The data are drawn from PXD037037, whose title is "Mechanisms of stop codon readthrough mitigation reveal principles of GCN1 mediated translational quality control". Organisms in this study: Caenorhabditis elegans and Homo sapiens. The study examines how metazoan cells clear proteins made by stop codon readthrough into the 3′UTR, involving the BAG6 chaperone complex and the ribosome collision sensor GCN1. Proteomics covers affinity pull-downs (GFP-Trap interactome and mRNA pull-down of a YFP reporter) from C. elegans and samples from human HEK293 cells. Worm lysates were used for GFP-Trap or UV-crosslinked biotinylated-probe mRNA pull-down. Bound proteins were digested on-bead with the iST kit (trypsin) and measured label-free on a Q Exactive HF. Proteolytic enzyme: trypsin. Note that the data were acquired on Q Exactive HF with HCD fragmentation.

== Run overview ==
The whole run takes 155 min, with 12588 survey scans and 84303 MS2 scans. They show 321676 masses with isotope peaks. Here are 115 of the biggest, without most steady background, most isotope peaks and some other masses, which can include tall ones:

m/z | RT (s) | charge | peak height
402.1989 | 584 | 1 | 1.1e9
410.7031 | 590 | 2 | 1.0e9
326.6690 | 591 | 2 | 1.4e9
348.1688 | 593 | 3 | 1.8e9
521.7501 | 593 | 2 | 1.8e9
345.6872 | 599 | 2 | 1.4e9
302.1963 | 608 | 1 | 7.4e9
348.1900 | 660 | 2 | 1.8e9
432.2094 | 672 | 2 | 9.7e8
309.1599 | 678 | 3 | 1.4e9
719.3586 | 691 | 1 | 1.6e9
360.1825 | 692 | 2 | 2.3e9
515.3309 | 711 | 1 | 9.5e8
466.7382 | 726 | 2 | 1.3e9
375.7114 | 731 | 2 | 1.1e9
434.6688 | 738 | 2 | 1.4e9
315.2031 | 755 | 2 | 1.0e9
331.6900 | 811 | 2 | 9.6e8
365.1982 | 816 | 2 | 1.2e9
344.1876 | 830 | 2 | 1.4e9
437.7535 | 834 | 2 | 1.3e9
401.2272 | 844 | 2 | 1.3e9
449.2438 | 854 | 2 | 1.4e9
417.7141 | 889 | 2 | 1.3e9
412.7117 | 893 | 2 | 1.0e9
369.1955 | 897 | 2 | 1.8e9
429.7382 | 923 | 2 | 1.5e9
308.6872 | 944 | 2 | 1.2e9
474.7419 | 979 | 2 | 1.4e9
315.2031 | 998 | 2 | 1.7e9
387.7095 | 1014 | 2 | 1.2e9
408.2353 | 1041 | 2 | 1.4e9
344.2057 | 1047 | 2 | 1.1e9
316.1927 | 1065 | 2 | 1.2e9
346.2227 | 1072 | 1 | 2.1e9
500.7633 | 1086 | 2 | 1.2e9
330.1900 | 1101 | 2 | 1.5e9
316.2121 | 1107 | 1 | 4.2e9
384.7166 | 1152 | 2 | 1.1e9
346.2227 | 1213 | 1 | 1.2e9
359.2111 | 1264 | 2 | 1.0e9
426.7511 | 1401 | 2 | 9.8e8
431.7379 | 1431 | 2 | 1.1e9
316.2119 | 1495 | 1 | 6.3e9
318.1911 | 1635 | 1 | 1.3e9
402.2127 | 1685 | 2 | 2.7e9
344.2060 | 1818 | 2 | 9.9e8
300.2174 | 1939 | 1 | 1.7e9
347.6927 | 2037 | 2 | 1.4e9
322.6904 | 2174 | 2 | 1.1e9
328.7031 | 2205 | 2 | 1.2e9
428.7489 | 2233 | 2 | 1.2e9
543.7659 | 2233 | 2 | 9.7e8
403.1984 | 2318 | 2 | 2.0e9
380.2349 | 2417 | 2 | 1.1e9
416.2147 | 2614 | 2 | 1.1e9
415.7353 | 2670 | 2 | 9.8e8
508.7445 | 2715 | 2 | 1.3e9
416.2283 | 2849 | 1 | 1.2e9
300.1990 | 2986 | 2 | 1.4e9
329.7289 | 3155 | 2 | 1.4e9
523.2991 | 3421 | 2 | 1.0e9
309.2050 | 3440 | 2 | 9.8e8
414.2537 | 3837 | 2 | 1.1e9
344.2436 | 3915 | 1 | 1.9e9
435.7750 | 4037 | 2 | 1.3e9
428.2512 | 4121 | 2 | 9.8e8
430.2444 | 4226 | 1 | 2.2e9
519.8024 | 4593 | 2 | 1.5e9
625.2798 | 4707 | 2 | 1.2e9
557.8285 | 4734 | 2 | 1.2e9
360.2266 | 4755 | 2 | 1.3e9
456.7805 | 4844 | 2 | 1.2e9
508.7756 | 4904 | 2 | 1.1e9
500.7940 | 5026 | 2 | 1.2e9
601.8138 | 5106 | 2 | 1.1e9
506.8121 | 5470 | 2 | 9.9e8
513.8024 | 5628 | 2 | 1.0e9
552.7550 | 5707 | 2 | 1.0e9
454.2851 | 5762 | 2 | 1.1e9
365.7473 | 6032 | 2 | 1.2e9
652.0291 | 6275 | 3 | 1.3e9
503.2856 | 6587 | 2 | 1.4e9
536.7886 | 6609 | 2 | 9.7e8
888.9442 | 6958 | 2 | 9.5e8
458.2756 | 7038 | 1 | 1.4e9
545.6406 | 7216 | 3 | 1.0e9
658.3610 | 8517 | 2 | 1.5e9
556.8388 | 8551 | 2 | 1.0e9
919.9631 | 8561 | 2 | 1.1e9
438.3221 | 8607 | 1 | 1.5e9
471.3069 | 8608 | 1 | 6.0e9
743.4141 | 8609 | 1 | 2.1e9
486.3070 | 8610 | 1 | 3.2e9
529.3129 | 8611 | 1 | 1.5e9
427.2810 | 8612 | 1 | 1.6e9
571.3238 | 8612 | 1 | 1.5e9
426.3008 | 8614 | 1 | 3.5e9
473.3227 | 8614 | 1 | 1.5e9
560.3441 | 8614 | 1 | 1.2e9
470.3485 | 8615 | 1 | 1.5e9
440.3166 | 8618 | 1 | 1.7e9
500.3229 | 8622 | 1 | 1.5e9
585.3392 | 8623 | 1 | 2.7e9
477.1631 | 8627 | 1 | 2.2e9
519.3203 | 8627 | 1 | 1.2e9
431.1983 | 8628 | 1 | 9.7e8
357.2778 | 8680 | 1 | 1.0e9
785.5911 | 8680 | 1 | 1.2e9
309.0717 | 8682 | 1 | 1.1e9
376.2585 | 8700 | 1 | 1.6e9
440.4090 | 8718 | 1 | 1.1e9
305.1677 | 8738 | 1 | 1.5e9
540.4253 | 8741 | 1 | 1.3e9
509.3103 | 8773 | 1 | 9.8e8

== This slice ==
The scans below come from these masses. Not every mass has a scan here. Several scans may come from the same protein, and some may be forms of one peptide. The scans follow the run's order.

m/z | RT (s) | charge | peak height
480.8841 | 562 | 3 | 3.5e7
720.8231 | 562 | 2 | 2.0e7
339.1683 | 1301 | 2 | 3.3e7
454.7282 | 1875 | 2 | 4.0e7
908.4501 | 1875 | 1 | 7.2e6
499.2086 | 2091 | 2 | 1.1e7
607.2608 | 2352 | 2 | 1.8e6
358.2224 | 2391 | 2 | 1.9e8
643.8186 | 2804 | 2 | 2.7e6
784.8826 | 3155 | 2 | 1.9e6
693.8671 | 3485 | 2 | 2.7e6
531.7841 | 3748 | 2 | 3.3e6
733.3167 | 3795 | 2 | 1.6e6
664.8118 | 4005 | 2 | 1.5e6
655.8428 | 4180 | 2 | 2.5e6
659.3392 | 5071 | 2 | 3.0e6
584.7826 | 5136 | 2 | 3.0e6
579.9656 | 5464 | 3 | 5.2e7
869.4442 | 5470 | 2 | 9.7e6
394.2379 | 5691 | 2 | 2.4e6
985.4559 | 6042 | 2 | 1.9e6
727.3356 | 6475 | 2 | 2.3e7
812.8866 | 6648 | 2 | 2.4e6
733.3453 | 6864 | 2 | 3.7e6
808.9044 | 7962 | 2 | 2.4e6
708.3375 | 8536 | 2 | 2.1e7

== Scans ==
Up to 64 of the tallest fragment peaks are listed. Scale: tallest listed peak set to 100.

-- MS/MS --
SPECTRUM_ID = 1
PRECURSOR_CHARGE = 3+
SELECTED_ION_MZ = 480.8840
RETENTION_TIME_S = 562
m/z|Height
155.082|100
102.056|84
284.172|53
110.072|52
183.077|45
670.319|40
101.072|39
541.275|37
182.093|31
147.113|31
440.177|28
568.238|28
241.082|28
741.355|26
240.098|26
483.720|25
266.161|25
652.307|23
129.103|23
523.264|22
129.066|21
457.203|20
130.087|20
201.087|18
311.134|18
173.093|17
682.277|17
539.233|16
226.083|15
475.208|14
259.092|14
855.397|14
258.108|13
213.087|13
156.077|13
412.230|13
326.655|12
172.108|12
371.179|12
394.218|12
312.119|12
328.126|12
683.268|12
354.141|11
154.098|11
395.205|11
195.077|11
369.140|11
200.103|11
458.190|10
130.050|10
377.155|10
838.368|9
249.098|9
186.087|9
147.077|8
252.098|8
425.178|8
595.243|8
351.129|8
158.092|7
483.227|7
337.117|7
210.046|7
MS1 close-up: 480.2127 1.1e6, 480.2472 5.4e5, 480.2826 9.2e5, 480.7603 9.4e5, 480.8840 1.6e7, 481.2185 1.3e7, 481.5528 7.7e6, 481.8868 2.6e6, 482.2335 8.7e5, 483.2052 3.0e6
Candidates, best first:
#1 QAEEQNAEEQHK	99%
Identified fragments: 102.056: Imm-E, 284.172: y2, 110.072: Imm-H, 183.077: b2-NH3, 670.319: y5, 101.072: a1, 541.275: y4, 182.093: b2-H2O, 147.113: y1, 440.177: b4-H2O, 568.238: b5-H2O, 241.082: EE-H2O internal, 741.355: y6, 240.098: EQ-H2O internal, 483.720: y8-NH3++, 266.161: y2-H2O, 652.307: y5-H2O, 129.103: y1-H2O, 523.264: y4-H2O, 130.087: y1-NH3, 201.087: AE internal, 311.134: b3-H2O, 173.093: AE-CO internal, 682.277: b6-H2O, 475.208: p-NH3+++, 259.092: EE internal, 855.397: y7, 258.108: EQ internal, 412.230: y3, 326.655: y5-H2O++, 172.108: a2, 371.179: y6++, 394.218: y3-H2O, 312.119: b3-NH3, 683.268: b6-NH3, 395.205: y3-NH3, 200.103: b2, 458.190: b4, 838.368: y7-NH3, 186.087: NA internal, 158.092: NA-CO internal, 483.227: y8-H2O++

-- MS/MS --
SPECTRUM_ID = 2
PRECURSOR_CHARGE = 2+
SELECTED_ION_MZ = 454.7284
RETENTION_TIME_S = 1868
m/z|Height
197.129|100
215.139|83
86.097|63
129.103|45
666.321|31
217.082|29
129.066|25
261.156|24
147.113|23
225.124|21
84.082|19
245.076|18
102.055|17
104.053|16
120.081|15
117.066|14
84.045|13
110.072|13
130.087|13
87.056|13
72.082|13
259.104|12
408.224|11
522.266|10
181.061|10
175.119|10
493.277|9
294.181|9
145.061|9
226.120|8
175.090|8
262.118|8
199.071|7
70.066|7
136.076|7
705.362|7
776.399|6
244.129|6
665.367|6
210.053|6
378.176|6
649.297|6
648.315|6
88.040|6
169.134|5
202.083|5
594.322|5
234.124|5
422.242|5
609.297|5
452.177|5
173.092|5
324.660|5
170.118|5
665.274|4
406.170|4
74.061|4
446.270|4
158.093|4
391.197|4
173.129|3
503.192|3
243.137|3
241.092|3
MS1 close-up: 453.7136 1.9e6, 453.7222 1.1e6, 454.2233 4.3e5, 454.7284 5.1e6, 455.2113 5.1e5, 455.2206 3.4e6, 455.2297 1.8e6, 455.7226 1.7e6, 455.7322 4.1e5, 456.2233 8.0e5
Candidates, best first:
#1 EIGSNFNK	99%
Identified fragments: 215.139: a2, 86.097: Imm-L/I, 129.103: y1-H2O, 666.321: y6, 261.156: y2, 147.113: y1, 225.124: b2-H2O, 84.082: Imm-K-NH3, 102.055: a1, 120.081: Imm-F, 84.045: Imm-E-H2O, 130.087: y1-NH3, 87.056: Imm-N, 259.104: GSN internal, 408.224: y3, 522.266: y4, 244.129: y2-NH3, 649.297: y6-NH3, 648.315: y6-H2O, 609.297: y5, 324.660: y6-H2O++, 406.170: GSNF internal, 391.197: y3-NH3, 243.137: b2, 241.092: GSN-H2O internal

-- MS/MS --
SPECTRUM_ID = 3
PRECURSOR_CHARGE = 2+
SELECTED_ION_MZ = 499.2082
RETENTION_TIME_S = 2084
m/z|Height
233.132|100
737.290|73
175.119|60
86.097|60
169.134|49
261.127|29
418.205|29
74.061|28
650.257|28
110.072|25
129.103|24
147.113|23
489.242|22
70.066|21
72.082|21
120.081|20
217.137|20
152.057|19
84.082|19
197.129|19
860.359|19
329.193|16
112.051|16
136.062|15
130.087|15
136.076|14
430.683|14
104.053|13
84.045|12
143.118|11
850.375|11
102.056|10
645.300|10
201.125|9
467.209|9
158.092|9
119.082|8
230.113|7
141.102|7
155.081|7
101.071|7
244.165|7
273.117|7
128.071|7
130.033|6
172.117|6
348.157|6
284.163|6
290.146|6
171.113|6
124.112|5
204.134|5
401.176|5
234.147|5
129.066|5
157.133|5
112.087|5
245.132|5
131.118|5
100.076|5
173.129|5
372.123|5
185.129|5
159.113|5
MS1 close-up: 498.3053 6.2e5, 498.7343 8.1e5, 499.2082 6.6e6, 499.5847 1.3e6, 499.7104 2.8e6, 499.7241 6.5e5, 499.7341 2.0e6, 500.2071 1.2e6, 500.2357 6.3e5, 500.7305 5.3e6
Candidates, best first: no confident match

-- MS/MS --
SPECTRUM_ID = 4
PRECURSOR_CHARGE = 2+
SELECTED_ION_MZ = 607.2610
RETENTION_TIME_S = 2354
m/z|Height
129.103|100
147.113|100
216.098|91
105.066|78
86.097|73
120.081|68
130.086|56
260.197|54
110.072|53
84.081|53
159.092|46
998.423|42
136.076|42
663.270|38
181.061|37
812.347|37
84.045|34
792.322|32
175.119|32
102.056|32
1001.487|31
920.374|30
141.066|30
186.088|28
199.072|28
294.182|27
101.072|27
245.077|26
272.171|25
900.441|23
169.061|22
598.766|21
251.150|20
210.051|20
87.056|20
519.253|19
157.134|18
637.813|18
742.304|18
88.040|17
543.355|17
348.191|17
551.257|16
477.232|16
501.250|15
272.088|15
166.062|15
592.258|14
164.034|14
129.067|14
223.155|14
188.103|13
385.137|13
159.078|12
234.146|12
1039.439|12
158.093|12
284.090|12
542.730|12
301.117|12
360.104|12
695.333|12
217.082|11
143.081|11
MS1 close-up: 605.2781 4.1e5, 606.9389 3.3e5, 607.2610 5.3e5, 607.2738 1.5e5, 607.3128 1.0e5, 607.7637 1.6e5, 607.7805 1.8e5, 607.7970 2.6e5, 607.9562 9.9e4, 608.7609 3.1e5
Candidates, best first:
#1 SQWGYDENSK	99%
Identified fragments: 129.103: y1-H2O, 147.113: y1, 216.098: b2, 130.086: y1-NH3, 84.081: Imm-K-NH3, 159.092: Imm-W, 998.423: y8, 136.076: Imm-Y, 812.347: y7, 84.045: Imm-E-H2O, 102.056: Imm-E, 199.072: b2-NH3, 101.072: Imm-Q, 87.056: Imm-N, 88.040: Imm-D, 348.191: y3, 477.232: y4, 592.258: y5, 188.103: a2, 234.146: y2

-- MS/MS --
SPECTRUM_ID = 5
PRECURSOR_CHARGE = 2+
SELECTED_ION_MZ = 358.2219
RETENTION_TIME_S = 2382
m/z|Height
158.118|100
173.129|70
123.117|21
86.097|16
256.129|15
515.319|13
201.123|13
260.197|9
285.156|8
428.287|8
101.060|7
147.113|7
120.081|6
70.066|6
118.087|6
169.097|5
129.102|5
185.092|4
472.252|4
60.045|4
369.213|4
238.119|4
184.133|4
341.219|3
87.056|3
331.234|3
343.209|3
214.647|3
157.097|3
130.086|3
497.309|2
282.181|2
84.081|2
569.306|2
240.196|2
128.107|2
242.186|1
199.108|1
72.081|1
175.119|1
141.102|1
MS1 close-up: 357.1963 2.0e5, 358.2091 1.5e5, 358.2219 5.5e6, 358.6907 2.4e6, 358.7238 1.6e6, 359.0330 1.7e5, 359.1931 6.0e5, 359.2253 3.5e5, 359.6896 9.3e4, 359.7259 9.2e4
Candidates, best first:
#1 SLPASLK	45%
#2 SIPASIK	45%
The I/L forms fit the peaks equally well.
Identified fragments under the best match: 173.129: a2, 86.097: Imm-L/I, 256.129: PAS internal, 515.319: y5, 201.123: b2, 260.197: y2, 147.113: y1, 70.066: Imm-P, 129.102: y1-H2O, 60.045: a1, 369.213: b4, 238.119: PAS-H2O internal, 341.219: a4, 130.086: y1-NH3, 497.309: y5-H2O, 282.181: LPA internal, 84.081: Imm-K-NH3, 242.186: y2-H2O

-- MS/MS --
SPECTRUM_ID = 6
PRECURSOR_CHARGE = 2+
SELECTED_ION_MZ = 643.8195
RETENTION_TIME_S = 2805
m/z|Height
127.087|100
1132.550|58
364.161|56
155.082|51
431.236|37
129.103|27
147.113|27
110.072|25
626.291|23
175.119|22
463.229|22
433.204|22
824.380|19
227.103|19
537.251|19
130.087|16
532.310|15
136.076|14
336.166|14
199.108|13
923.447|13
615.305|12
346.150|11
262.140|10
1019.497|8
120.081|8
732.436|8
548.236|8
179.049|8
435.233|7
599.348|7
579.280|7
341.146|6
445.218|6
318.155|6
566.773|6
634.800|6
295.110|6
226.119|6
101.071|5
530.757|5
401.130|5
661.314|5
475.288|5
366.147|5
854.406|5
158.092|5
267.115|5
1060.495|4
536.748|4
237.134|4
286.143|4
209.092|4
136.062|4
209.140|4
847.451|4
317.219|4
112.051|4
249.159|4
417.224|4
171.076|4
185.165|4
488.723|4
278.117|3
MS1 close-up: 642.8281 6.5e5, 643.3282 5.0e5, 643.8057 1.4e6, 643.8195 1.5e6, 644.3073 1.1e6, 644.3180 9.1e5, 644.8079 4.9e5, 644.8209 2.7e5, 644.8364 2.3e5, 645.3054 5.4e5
Candidates, best first:
#1 GPP[Oxidation]GDDSIGGTGIK	90%
Identified fragments: 127.087: a2, 1132.550: y12, 155.082: b2, 129.103: y1-H2O, 147.113: y1, 130.087: y1-NH3, 532.310: y6, 615.305: y13++, 1019.497: y11, 566.773: y12++, 401.130: P[Oxidation]GDD internal, 475.288: y5, 847.451: y9, 317.219: y3

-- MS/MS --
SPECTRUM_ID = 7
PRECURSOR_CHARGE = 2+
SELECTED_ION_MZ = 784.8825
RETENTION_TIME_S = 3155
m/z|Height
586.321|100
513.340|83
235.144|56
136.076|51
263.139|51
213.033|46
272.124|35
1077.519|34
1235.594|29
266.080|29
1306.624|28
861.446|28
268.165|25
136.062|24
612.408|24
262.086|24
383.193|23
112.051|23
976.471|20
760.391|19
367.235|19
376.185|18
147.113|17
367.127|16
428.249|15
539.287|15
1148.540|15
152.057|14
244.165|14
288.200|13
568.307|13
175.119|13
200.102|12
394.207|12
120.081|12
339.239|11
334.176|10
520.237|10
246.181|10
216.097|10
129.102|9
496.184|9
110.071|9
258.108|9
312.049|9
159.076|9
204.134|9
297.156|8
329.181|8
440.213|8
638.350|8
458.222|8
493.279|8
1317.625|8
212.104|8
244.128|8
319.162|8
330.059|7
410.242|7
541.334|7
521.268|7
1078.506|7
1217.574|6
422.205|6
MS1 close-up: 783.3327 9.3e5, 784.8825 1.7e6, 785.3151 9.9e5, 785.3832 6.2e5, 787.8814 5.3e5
Candidates, best first:
#1 VYASATDTGANTEIR	99%
Identified fragments: 235.144: a2, 136.076: Imm-Y, 263.139: b2, 1077.519: y10, 1235.594: y12, 1306.624: y13, 861.446: y8, 976.471: y9, 760.391: y7, 1148.540: y11, 288.200: y2, 175.119: y1, 334.176: b3, 458.222: NTEI internal, 1217.574: y12-H2O

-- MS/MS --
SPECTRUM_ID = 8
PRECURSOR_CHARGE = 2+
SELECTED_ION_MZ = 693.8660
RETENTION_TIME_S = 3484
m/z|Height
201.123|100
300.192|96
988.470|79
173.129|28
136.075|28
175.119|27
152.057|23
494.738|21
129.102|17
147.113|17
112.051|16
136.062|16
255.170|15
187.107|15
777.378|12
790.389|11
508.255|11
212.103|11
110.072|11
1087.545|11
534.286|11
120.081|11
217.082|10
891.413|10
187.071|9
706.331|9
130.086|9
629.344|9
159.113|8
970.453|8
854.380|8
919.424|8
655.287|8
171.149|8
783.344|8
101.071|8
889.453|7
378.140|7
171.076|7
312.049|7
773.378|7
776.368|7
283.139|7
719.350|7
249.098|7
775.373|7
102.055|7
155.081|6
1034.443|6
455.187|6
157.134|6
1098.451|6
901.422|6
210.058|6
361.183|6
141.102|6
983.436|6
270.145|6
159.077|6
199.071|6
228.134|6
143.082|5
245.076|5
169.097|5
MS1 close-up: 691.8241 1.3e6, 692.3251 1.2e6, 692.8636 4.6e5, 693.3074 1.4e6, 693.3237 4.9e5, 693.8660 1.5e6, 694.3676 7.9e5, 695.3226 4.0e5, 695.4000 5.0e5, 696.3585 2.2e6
Candidates, best first:
#1 SLVVPNAGDQGTTK	99%
Identified fragments: 201.123: b2, 300.192: b3, 988.470: y10, 173.129: a2, 494.738: y10++, 129.102: y1-H2O, 147.113: y1, 777.378: y8, 212.103: PN internal, 1087.545: y11, 534.286: y5, 891.413: y9, 706.331: y7, 130.086: y1-NH3, 970.453: y10-H2O, 101.071: Imm-Q, 283.139: PNA internal, 455.187: PNAGD internal, 159.077: GT internal

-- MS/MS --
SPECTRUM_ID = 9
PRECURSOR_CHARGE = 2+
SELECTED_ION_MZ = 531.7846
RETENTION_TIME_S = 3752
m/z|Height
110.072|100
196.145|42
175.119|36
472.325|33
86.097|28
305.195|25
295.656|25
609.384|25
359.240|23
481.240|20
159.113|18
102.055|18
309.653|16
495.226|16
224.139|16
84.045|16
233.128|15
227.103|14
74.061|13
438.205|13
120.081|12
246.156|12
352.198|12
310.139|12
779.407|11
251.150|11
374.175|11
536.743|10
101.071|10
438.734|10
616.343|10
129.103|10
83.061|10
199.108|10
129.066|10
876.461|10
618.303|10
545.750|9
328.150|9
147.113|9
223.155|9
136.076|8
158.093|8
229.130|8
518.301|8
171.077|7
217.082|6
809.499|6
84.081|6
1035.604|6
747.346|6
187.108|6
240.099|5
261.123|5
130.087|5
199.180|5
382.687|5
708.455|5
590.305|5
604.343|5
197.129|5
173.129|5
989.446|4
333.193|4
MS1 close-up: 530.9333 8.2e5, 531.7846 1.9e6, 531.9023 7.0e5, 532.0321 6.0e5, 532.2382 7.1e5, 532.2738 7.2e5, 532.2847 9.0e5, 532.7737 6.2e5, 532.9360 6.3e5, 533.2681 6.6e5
Candidates, best first:
#1 SVPYEQAIR	98%
Identified fragments: 175.119: y1, 86.097: Imm-L/I, 359.240: y3, 159.113: a2, 102.055: Imm-E, 84.045: Imm-E-H2O, 779.407: y6, 101.071: Imm-Q, 438.734: y7++, 616.343: y5, 876.461: y7, 136.076: Imm-Y, 158.093: y1-NH3, 187.108: b2

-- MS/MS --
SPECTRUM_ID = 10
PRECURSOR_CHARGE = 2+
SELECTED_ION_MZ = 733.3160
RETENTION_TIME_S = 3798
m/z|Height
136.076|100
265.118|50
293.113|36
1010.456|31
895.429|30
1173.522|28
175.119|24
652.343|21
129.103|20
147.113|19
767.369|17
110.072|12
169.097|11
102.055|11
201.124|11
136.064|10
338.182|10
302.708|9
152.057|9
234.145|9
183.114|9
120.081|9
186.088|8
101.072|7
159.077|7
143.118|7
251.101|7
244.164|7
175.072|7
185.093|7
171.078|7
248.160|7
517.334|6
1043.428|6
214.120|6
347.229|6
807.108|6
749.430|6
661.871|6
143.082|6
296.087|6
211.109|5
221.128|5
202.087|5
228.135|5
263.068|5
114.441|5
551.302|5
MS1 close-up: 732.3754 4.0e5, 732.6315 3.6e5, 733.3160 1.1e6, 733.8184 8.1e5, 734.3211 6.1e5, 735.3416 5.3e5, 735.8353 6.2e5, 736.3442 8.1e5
Candidates, best first:
#1 YEYDGADTNVYR	99%
Identified fragments: 136.076: Imm-Y, 265.118: a2, 293.113: b2, 1010.456: y9, 895.429: y8, 1173.522: y10, 175.119: y1, 652.343: y5, 767.369: y6, 102.055: Imm-E, 338.182: y2, 214.120: NV internal

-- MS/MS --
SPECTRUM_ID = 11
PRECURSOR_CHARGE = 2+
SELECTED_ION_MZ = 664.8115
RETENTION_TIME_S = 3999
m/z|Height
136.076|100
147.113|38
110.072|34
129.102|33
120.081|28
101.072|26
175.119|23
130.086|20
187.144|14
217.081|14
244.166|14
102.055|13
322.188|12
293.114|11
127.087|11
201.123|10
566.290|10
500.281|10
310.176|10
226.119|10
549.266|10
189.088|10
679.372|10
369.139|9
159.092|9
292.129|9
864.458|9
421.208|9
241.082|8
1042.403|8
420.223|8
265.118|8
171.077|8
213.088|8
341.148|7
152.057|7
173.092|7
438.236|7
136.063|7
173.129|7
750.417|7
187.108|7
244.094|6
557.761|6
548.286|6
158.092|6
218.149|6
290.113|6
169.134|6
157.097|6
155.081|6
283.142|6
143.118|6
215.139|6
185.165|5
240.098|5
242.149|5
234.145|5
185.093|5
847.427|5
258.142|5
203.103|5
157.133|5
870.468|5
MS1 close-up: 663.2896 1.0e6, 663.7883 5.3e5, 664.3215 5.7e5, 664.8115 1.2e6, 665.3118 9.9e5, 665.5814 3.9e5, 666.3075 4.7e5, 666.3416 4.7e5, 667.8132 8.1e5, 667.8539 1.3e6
Candidates, best first:
#1 GDYENAIQQYK	99%
Identified fragments: 136.076: Imm-Y, 147.113: y1, 129.102: y1-H2O, 101.072: Imm-Q, 130.086: y1-NH3, 102.055: Imm-E, 566.290: y4, 310.176: y2, 549.266: y4-NH3, 679.372: y5, 864.458: y7, 421.208: y3-NH3, 420.223: y3-H2O, 438.236: y3, 750.417: y6, 548.286: y4-H2O, 847.427: y7-NH3

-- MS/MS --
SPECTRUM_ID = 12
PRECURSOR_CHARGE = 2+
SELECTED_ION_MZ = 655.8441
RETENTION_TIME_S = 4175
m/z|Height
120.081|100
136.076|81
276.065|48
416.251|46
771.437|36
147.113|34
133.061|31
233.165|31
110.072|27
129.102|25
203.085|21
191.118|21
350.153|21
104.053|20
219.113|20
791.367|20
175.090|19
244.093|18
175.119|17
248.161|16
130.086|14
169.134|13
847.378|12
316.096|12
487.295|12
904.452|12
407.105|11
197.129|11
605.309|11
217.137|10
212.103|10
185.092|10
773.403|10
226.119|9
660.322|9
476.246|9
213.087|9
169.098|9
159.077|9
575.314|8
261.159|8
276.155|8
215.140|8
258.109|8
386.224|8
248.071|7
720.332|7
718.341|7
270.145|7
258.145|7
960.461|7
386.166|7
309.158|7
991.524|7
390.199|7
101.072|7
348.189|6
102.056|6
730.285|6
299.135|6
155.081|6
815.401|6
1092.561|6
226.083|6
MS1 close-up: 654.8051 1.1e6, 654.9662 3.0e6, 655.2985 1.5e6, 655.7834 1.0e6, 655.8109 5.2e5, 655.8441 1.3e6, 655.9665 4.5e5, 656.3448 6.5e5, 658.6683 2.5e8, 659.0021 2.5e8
Candidates, best first:
#1 FATGYPVVQSNK	99%
Identified fragments: 120.081: Imm-F, 136.076: Imm-Y, 771.437: y7, 147.113: y1, 129.102: y1-H2O, 191.118: a2, 219.113: b2, 130.086: y1-NH3, 476.246: y4, 575.314: y5, 261.159: y2, 386.224: y7++, 991.524: y9, 101.072: Imm-Q, 348.189: y3, 1092.561: y10

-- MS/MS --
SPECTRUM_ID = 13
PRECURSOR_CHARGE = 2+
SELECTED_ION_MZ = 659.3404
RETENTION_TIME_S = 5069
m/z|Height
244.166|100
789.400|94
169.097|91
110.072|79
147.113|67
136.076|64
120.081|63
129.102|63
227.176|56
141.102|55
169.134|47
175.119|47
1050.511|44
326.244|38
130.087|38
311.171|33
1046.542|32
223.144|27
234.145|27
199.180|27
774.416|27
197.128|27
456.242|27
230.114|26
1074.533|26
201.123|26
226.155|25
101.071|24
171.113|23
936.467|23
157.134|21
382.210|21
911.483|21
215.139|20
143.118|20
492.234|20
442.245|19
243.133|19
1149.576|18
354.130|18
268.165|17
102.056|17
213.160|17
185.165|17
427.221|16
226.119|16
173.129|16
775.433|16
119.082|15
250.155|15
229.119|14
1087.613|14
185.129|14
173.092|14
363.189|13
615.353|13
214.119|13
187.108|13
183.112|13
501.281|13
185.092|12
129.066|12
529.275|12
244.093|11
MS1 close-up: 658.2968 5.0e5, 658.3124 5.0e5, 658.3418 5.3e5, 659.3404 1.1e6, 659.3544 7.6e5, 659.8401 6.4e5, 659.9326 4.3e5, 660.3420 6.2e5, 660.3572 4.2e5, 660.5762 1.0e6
Candidates, best first:
#1 APVNFPTVEESK	99%
Identified fragments: 789.400: y7, 169.097: b2, 147.113: y1, 120.081: Imm-F, 129.102: y1-H2O, 141.102: a2, 1050.511: y9, 130.087: y1-NH3, 311.171: PVN internal, 234.145: y2, 936.467: y8, 382.210: b4, 492.234: y4, 1149.576: y10, 268.165: b3, 102.056: Imm-E, 427.221: PTVE internal, 250.155: b3-H2O, 363.189: y3, 501.281: a5, 529.275: b5

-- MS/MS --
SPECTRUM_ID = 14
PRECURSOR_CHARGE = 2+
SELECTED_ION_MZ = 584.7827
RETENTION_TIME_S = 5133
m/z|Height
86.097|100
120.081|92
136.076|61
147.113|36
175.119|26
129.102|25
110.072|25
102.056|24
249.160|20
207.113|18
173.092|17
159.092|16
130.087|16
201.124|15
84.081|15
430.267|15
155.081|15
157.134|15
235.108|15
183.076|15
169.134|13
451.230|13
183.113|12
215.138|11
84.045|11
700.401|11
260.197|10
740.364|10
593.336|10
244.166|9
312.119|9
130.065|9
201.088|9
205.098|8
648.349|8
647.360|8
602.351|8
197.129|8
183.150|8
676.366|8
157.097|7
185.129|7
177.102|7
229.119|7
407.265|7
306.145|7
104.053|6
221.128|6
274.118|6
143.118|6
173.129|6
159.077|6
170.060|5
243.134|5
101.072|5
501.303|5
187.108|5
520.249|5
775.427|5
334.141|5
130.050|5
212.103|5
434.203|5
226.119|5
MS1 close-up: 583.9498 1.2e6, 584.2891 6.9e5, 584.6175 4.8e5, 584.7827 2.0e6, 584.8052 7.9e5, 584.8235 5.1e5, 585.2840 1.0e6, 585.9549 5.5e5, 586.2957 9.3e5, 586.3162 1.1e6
Candidates, best first:
#1 EAEVM[Oxidation]ADFLK	99%
Identified fragments: 86.097: Imm-L/I, 120.081: Imm-F, 147.113: y1, 129.102: y1-H2O, 102.056: a1, 173.092: a2, 130.087: y1-NH3, 84.081: Imm-K-NH3, 183.076: b2-H2O, 84.045: Imm-E-H2O, 260.197: y2, 740.364: y6, 312.119: b3-H2O, 201.088: b2, 676.366: y6-CH4SO, 407.265: y3, 104.053: Imm-M, 334.141: ADF internal

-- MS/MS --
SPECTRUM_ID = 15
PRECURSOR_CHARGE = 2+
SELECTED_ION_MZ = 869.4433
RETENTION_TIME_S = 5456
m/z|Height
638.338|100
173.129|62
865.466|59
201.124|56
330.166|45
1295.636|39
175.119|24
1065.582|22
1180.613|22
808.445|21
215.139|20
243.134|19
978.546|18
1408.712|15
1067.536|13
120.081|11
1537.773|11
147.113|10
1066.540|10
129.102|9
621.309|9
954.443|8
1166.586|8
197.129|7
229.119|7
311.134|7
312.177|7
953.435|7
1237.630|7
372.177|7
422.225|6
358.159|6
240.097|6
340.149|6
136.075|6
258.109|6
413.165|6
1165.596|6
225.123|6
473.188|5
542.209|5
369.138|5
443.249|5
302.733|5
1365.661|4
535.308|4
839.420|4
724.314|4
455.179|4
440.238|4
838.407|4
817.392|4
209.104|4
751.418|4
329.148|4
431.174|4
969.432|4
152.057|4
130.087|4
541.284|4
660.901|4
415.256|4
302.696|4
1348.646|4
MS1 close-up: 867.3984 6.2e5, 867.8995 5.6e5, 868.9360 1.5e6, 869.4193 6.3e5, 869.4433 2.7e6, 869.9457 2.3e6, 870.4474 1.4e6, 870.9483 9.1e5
Candidates, best first:
#1 TVEIDDSLGGIPTQHR	99%
Identified fragments: 638.338: y5, 173.129: a2, 865.466: y8, 201.124: b2, 330.166: b3, 1295.636: y12, 175.119: y1, 1065.582: y10, 1180.613: y11, 808.445: y7, 215.139: EI-CO internal, 243.134: EI internal, 978.546: y9, 1408.712: y13, 1537.773: y14, 621.309: y5-NH3, 229.119: VE internal, 312.177: y2, 422.225: y3-H2O, 358.159: EID internal, 340.149: EID-H2O internal, 225.123: EI-H2O internal, 473.188: EIDD internal, 443.249: b4, 440.238: y3, 751.418: y6, 431.174: IDDS internal, 541.284: y4, 415.256: a4

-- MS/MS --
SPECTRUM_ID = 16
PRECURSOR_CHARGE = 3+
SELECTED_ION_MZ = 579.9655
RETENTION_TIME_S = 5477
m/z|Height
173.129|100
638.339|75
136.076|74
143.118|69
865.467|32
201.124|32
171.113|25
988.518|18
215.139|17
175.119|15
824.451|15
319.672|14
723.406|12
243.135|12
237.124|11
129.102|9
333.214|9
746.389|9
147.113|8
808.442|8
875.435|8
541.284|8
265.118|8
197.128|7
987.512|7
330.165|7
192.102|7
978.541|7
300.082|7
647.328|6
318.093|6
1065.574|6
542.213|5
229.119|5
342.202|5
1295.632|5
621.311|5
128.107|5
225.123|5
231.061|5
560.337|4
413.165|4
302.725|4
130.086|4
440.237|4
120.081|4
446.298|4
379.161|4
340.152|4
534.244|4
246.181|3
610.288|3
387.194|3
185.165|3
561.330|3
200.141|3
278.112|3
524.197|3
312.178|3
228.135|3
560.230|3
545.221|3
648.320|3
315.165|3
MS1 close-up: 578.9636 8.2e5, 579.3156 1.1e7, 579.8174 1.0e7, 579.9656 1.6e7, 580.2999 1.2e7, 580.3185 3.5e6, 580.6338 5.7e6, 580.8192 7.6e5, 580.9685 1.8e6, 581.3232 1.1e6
The same neutral mass as scan 15, in a different charge state and at about the same time. Shared peaks include that scan's y3, y4, y5, y7, y8, y9, y10 and y12.
Candidates, best first:
#1 TVEIDDSLGGIPTQHR	99%
Identified fragments: 173.129: a2, 638.339: y5, 865.467: y8, 201.124: b2, 215.139: EI-CO internal, 175.119: y1, 319.672: y5++, 243.135: EI internal, 808.442: y7, 541.284: y4, 330.165: b3, 978.541: y9, 300.082: DDS-H2O internal, 318.093: DDS internal, 1065.574: y10, 229.119: VE internal, 342.202: VEI internal, 1295.632: y12, 621.311: y5-NH3, 225.123: EI-H2O internal, 231.061: DD internal, 440.237: y3, 312.178: y2, 228.135: LGG internal, 648.320: y12++, 315.165: SLGG internal
Apparently also in the isolation window: AVLEVIEEEK (2+, m/z 579.82): 147.113: y1, 171.113: b2, 534.244: y4, 647.328: y5, 746.389: y6, 875.435: y7, 988.518: y8

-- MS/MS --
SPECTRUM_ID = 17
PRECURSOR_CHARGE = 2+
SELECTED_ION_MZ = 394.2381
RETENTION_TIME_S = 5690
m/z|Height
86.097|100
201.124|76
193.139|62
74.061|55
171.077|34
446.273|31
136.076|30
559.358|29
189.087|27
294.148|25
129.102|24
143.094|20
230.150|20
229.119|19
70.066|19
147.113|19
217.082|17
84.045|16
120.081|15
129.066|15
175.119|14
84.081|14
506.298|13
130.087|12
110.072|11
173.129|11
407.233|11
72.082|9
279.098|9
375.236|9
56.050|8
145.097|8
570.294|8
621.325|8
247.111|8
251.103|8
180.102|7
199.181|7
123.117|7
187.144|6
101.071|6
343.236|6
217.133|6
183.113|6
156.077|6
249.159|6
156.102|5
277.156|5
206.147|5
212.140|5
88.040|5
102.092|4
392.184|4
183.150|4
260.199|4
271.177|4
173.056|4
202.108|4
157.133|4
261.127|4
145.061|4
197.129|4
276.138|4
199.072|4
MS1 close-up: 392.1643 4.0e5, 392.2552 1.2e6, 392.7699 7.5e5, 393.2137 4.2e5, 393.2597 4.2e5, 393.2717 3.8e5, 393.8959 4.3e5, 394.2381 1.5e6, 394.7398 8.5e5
Candidates, best first:
#1 DLLASIR	70%
Identified fragments: 86.097: Imm-L/I, 201.124: a2, 446.273: y4, 559.358: y5, 229.119: b2, 175.119: y1, 375.236: y3, 88.040: a1, 271.177: y2-NH3

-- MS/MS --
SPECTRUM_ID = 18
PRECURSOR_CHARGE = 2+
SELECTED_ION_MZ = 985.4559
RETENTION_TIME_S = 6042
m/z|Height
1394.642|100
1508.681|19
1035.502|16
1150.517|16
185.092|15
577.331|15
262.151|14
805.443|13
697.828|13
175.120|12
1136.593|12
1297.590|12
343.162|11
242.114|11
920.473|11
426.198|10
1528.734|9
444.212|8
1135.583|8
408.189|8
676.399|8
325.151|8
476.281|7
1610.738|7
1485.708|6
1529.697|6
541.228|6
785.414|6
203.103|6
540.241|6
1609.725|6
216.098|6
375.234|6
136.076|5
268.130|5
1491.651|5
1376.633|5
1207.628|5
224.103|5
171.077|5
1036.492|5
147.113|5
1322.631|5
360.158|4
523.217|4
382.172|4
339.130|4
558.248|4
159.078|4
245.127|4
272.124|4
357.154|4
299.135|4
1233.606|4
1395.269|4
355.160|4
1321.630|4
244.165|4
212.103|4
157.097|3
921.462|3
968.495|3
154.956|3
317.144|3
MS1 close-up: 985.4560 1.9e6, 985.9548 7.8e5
Candidates, best first:
#1 ASTTTNPFDDDEVTTISR	99%
Identified fragments: 1394.642: y12, 1508.681: y13, 1035.502: y9, 1150.517: y10, 185.092: TT-H2O internal, 577.331: y5, 262.151: y2, 805.443: y7, 697.828: y12++, 175.120: y1, 1297.590: y11, 343.162: b4-H2O, 242.114: b3-H2O, 920.473: y8, 444.212: b5-H2O, 676.399: y6, 476.281: y4, 1610.738: y14 13C, 203.103: TT internal, 1609.725: y14, 216.098: TN internal, 375.234: y3, 1491.651: y13-NH3, 1376.633: y12-H2O, 360.158: PFD internal, 558.248: b6-H2O, 159.078: b2, 245.127: y2-NH3, 299.135: TTN-H2O internal, 212.103: NP internal, 317.144: TTN internal

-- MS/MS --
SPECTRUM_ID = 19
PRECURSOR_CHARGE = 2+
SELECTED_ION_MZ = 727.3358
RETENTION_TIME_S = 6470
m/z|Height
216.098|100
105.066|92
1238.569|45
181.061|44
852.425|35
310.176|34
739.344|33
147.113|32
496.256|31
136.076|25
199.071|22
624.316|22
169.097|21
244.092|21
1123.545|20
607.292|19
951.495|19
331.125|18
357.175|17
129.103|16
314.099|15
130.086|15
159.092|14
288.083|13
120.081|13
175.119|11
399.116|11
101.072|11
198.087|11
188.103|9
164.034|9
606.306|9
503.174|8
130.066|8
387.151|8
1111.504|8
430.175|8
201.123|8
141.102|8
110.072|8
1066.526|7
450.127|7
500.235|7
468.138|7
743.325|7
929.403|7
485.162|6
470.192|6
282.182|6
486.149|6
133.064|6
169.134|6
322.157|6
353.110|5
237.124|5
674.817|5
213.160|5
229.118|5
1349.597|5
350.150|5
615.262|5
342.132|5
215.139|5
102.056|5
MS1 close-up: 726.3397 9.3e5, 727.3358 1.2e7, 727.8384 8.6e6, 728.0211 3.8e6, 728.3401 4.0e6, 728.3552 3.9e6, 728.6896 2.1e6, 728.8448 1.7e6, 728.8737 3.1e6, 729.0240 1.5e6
Candidates, best first:
#1 SQDGDVLDQWYK	99%
Identified fragments: 216.098: b2, 1238.569: y10, 852.425: y6, 310.176: y2, 739.344: y5, 147.113: y1, 496.256: y3, 136.076: Imm-Y, 199.071: b2-NH3, 624.316: y4, 244.092: QD internal, 1123.545: y9, 607.292: y4-NH3, 951.495: y7, 331.125: b3, 357.175: LDQ internal, 129.103: y1-H2O, 314.099: b3-NH3, 130.086: y1-NH3, 159.092: Imm-W, 288.083: DGD internal, 101.072: Imm-Q, 198.087: b2-H2O, 188.103: a2, 606.306: y4-H2O, 503.174: b5, 387.151: DGDV internal, 430.175: DQW internal, 201.123: LD-CO internal, 1066.526: y8, 485.162: b5-H2O, 486.149: b5-NH3, 322.157: WY-CO internal, 674.817: y11-H2O++, 213.160: VL internal, 229.118: LD internal, 1349.597: y11-NH3, 350.150: WY internal

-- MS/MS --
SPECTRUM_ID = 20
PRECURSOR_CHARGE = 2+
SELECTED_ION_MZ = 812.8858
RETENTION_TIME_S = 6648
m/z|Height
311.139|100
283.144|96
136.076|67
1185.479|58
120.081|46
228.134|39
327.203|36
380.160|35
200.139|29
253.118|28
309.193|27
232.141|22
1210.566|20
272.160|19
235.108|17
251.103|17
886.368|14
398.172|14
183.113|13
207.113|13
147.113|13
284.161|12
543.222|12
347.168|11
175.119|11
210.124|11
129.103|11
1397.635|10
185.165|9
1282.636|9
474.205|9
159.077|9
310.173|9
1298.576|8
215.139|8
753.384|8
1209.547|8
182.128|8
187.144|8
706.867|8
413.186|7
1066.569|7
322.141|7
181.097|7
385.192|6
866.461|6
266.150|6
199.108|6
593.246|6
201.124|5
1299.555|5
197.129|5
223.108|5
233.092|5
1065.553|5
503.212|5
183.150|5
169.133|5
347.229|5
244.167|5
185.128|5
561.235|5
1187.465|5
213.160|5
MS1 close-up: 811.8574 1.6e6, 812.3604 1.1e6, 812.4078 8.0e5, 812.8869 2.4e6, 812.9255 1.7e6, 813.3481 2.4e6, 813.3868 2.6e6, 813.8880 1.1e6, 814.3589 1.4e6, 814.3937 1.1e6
Candidates, best first:
#1 QVVIPSDFGYGDDGR	99%
Identified fragments: 136.076: Imm-Y, 1185.479: y11, 120.081: Imm-F, 228.134: b2, 327.203: b3, 200.139: a2, 309.193: b3-H2O, 232.141: y2, 886.368: y8, 347.168: y3, 175.119: y1, 210.124: b2-H2O, 1397.635: y13, 310.173: b3-NH3, 1298.576: y12, 593.246: y11++

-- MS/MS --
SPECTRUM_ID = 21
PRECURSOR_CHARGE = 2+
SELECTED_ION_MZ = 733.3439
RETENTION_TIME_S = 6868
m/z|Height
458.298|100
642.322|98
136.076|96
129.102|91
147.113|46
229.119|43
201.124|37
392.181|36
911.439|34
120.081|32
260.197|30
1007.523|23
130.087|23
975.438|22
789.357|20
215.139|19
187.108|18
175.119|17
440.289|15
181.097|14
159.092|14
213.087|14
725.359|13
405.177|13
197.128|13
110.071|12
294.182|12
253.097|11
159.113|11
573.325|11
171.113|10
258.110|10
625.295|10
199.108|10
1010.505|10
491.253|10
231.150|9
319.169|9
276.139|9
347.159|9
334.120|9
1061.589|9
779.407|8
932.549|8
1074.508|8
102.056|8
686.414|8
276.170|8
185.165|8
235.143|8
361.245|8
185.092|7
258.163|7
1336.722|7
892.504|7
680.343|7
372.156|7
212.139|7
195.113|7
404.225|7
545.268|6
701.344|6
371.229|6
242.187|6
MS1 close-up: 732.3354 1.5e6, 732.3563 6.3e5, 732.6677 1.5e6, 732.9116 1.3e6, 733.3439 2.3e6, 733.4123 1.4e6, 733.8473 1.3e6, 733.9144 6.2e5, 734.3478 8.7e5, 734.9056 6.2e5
Candidates, best first:
#1 DLYVWM[Oxidation]PPESGR	99%
Identified fragments: 642.322: y6, 136.076: Imm-Y, 229.119: b2, 201.124: a2, 392.181: b3, 911.439: y8-CH4SO, 975.438: y8, 789.357: y7, 175.119: y1, 159.092: Imm-W, 725.359: y7-CH4SO, 625.295: y6-NH3, 1010.505: y9-CH4SO, 491.253: b4, 319.169: y3, 1074.508: y9, 102.056: Imm-E, 545.268: y5, 701.344: p-CH4SO++
Apparently also in the isolation window: KFQEFVLDPTLK (2+, m/z 732.91): 147.113: y1, 260.197: y2, 276.170: b2, 361.245: y3, 458.298: y4, 573.325: y5, 680.343: b5, 686.414: y6, 779.407: b6, 932.549: y8, 1007.523: b8, 1061.589: y9, 1336.722: y11

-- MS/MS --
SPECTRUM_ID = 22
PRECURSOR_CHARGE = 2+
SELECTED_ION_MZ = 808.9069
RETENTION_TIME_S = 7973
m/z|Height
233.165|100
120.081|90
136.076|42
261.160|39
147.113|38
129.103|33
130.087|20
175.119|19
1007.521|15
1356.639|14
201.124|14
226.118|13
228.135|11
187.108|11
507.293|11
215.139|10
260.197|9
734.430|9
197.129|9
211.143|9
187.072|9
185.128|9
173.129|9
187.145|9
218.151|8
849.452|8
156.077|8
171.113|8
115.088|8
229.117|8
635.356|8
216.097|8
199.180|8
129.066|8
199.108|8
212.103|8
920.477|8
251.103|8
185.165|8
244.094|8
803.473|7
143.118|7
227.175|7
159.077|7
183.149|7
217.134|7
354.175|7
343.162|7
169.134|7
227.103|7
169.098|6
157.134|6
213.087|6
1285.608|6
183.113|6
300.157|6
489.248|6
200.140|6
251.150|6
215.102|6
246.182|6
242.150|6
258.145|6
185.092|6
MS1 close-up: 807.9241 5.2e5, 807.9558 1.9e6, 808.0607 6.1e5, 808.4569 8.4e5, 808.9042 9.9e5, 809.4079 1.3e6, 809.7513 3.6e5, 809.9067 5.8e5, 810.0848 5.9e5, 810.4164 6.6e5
Candidates, best first:
#1 FIADYSADVQNFVK	99%
Identified fragments: 233.165: a2, 120.081: Imm-F, 136.076: Imm-Y, 261.160: b2, 147.113: y1, 129.103: y1-H2O, 130.087: y1-NH3, 1007.521: y9, 1356.639: y12, 228.135: VQ internal, 187.108: DV-CO internal, 507.293: y4, 734.430: y6, 187.072: AD internal, 185.128: IA internal, 849.452: y7, 635.356: y5, 920.477: y8, 251.103: YS internal, 159.077: SA internal, 343.162: DVQ internal, 157.134: IA-CO internal, 1285.608: y11, 300.157: IAD internal, 489.248: VQNF internal, 200.140: VQ-CO internal, 215.102: DV internal, 246.182: y2

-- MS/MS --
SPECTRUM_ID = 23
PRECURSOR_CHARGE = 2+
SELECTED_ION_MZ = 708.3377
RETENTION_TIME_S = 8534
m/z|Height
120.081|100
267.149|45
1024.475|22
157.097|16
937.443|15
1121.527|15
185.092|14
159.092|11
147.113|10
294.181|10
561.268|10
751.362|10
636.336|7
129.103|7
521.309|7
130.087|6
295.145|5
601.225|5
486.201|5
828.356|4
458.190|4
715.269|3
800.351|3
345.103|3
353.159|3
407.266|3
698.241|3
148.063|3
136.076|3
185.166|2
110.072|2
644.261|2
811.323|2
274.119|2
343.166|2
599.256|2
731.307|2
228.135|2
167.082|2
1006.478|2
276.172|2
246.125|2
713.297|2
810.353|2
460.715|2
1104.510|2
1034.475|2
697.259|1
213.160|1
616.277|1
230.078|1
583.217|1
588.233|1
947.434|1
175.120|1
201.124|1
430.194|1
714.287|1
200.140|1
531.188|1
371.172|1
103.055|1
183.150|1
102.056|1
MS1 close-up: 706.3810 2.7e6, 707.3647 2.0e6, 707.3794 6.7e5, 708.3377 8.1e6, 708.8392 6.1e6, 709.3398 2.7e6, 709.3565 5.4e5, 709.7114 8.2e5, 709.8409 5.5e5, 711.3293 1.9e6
Candidates, best first:
#1 FFPSWDDNLFK	99%
Identified fragments: 120.081: Imm-F, 267.149: a2, 1024.475: y8, 157.097: PS-CO internal, 937.443: y7, 1121.527: y9, 185.092: PS internal, 159.092: Imm-W, 147.113: y1, 294.181: y2, 561.268: y9++, 751.362: y6, 636.336: y5, 129.103: y1-H2O, 521.309: y4, 130.087: y1-NH3, 295.145: b2, 601.225: PSWDD internal, 486.201: PSWD internal, 458.190: DDNL internal, 715.269: PSWDDN internal, 345.103: DDN internal, 353.159: PSW-H2O internal, 407.266: y3, 274.119: SW internal, 228.135: NL internal, 167.082: PS-H2O internal, 276.172: y2-H2O, 246.125: SW-CO internal, 460.715: y7-NH3++, 1104.510: y9-NH3, 230.078: DN internal, 200.140: NL-CO internal, 531.188: WDDN internal, 371.172: PSW internal

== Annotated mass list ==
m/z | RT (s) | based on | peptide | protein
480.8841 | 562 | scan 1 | QAEEQNAEEQHK | Si:ch211-1a19.3 (O18092)
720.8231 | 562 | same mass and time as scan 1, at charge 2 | QAEEQNAEEQHK | Si:ch211-1a19.3 (O18092)
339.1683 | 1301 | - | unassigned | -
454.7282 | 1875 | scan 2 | EIGSNFNK | fkb-5
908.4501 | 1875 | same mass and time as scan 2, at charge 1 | EIGSNFNK | fkb-5
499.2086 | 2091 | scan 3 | unassigned | -
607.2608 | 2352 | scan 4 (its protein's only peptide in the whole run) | SQWGYDENSK | N-alpha-acetyltransferase 40 (Q95X11) (rests on one peptide)
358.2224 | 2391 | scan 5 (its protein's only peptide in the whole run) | SLPASLK (I or L uncertain) | GLYAT (rests on one peptide)
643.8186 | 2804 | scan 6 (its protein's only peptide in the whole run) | GPP[Oxidation]GDDSIGGTGIK | dpy-7 (rests on one peptide)
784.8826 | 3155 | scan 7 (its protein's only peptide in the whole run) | VYASATDTGANTEIR | trpp-3 (rests on one peptide)
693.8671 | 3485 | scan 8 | SLVVPNAGDQGTTK | csn-2
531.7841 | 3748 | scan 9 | SVPYEQAIR | krr-1
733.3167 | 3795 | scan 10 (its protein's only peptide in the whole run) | YEYDGADTNVYR | fbxa-182 (rests on one peptide)
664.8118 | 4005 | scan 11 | GDYENAIQQYK | vps-11
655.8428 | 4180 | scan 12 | FATGYPVVQSNK | C55A1.6
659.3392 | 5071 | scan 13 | APVNFPTVEESK | C55A1.6
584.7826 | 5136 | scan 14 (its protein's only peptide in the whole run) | EAEVM[Oxidation]ADFLK | algn-8 (rests on one peptide)
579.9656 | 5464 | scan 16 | TVEIDDSLGGIPTQHR | gsnl-1
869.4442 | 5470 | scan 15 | TVEIDDSLGGIPTQHR | gsnl-1
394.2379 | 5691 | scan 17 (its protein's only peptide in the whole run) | DLLASIR (uncertain) | nsun-4, if the peptide is right (rests on one peptide)
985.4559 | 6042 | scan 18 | ASTTTNPFDDDEVTTISR | vps-11
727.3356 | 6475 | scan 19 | SQDGDVLDQWYK | fkb-5
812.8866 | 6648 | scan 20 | QVVIPSDFGYGDDGR | fkb-5
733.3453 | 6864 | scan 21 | DLYVWM[Oxidation]PPESGR | gsnl-1
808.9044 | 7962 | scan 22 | FIADYSADVQNFVK | C55A1.6
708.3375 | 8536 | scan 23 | FFPSWDDNLFK | gsnl-1

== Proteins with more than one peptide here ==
- Scans 2, 19 and 20: 3 peptides of peptidylprolyl isomerase (fkb-5, Q95Q60). These scans cover residues 83-94, 102-109 and 261-275 of its 300 residues.
- Scans 11 and 18: 2 peptides of Vacuolar protein sorting-associated protein 11 homolog (vps-11, Q09600). These scans cover residues 398-408 and 904-921 of its 980 residues.
- Scans 12, 13 and 22: 3 peptides of DUF148 domain-containing protein (C55A1.6, O17712). These scans cover residues 20-31, 54-65 and 71-84 of its 104 residues.
- Scans 15, 16, 21 and 23: 3 peptides of Gelsolin-like protein 1 (gsnl-1, Q21253). These scans cover residues 79-94, 171-182 and 450-460 of its 475 residues.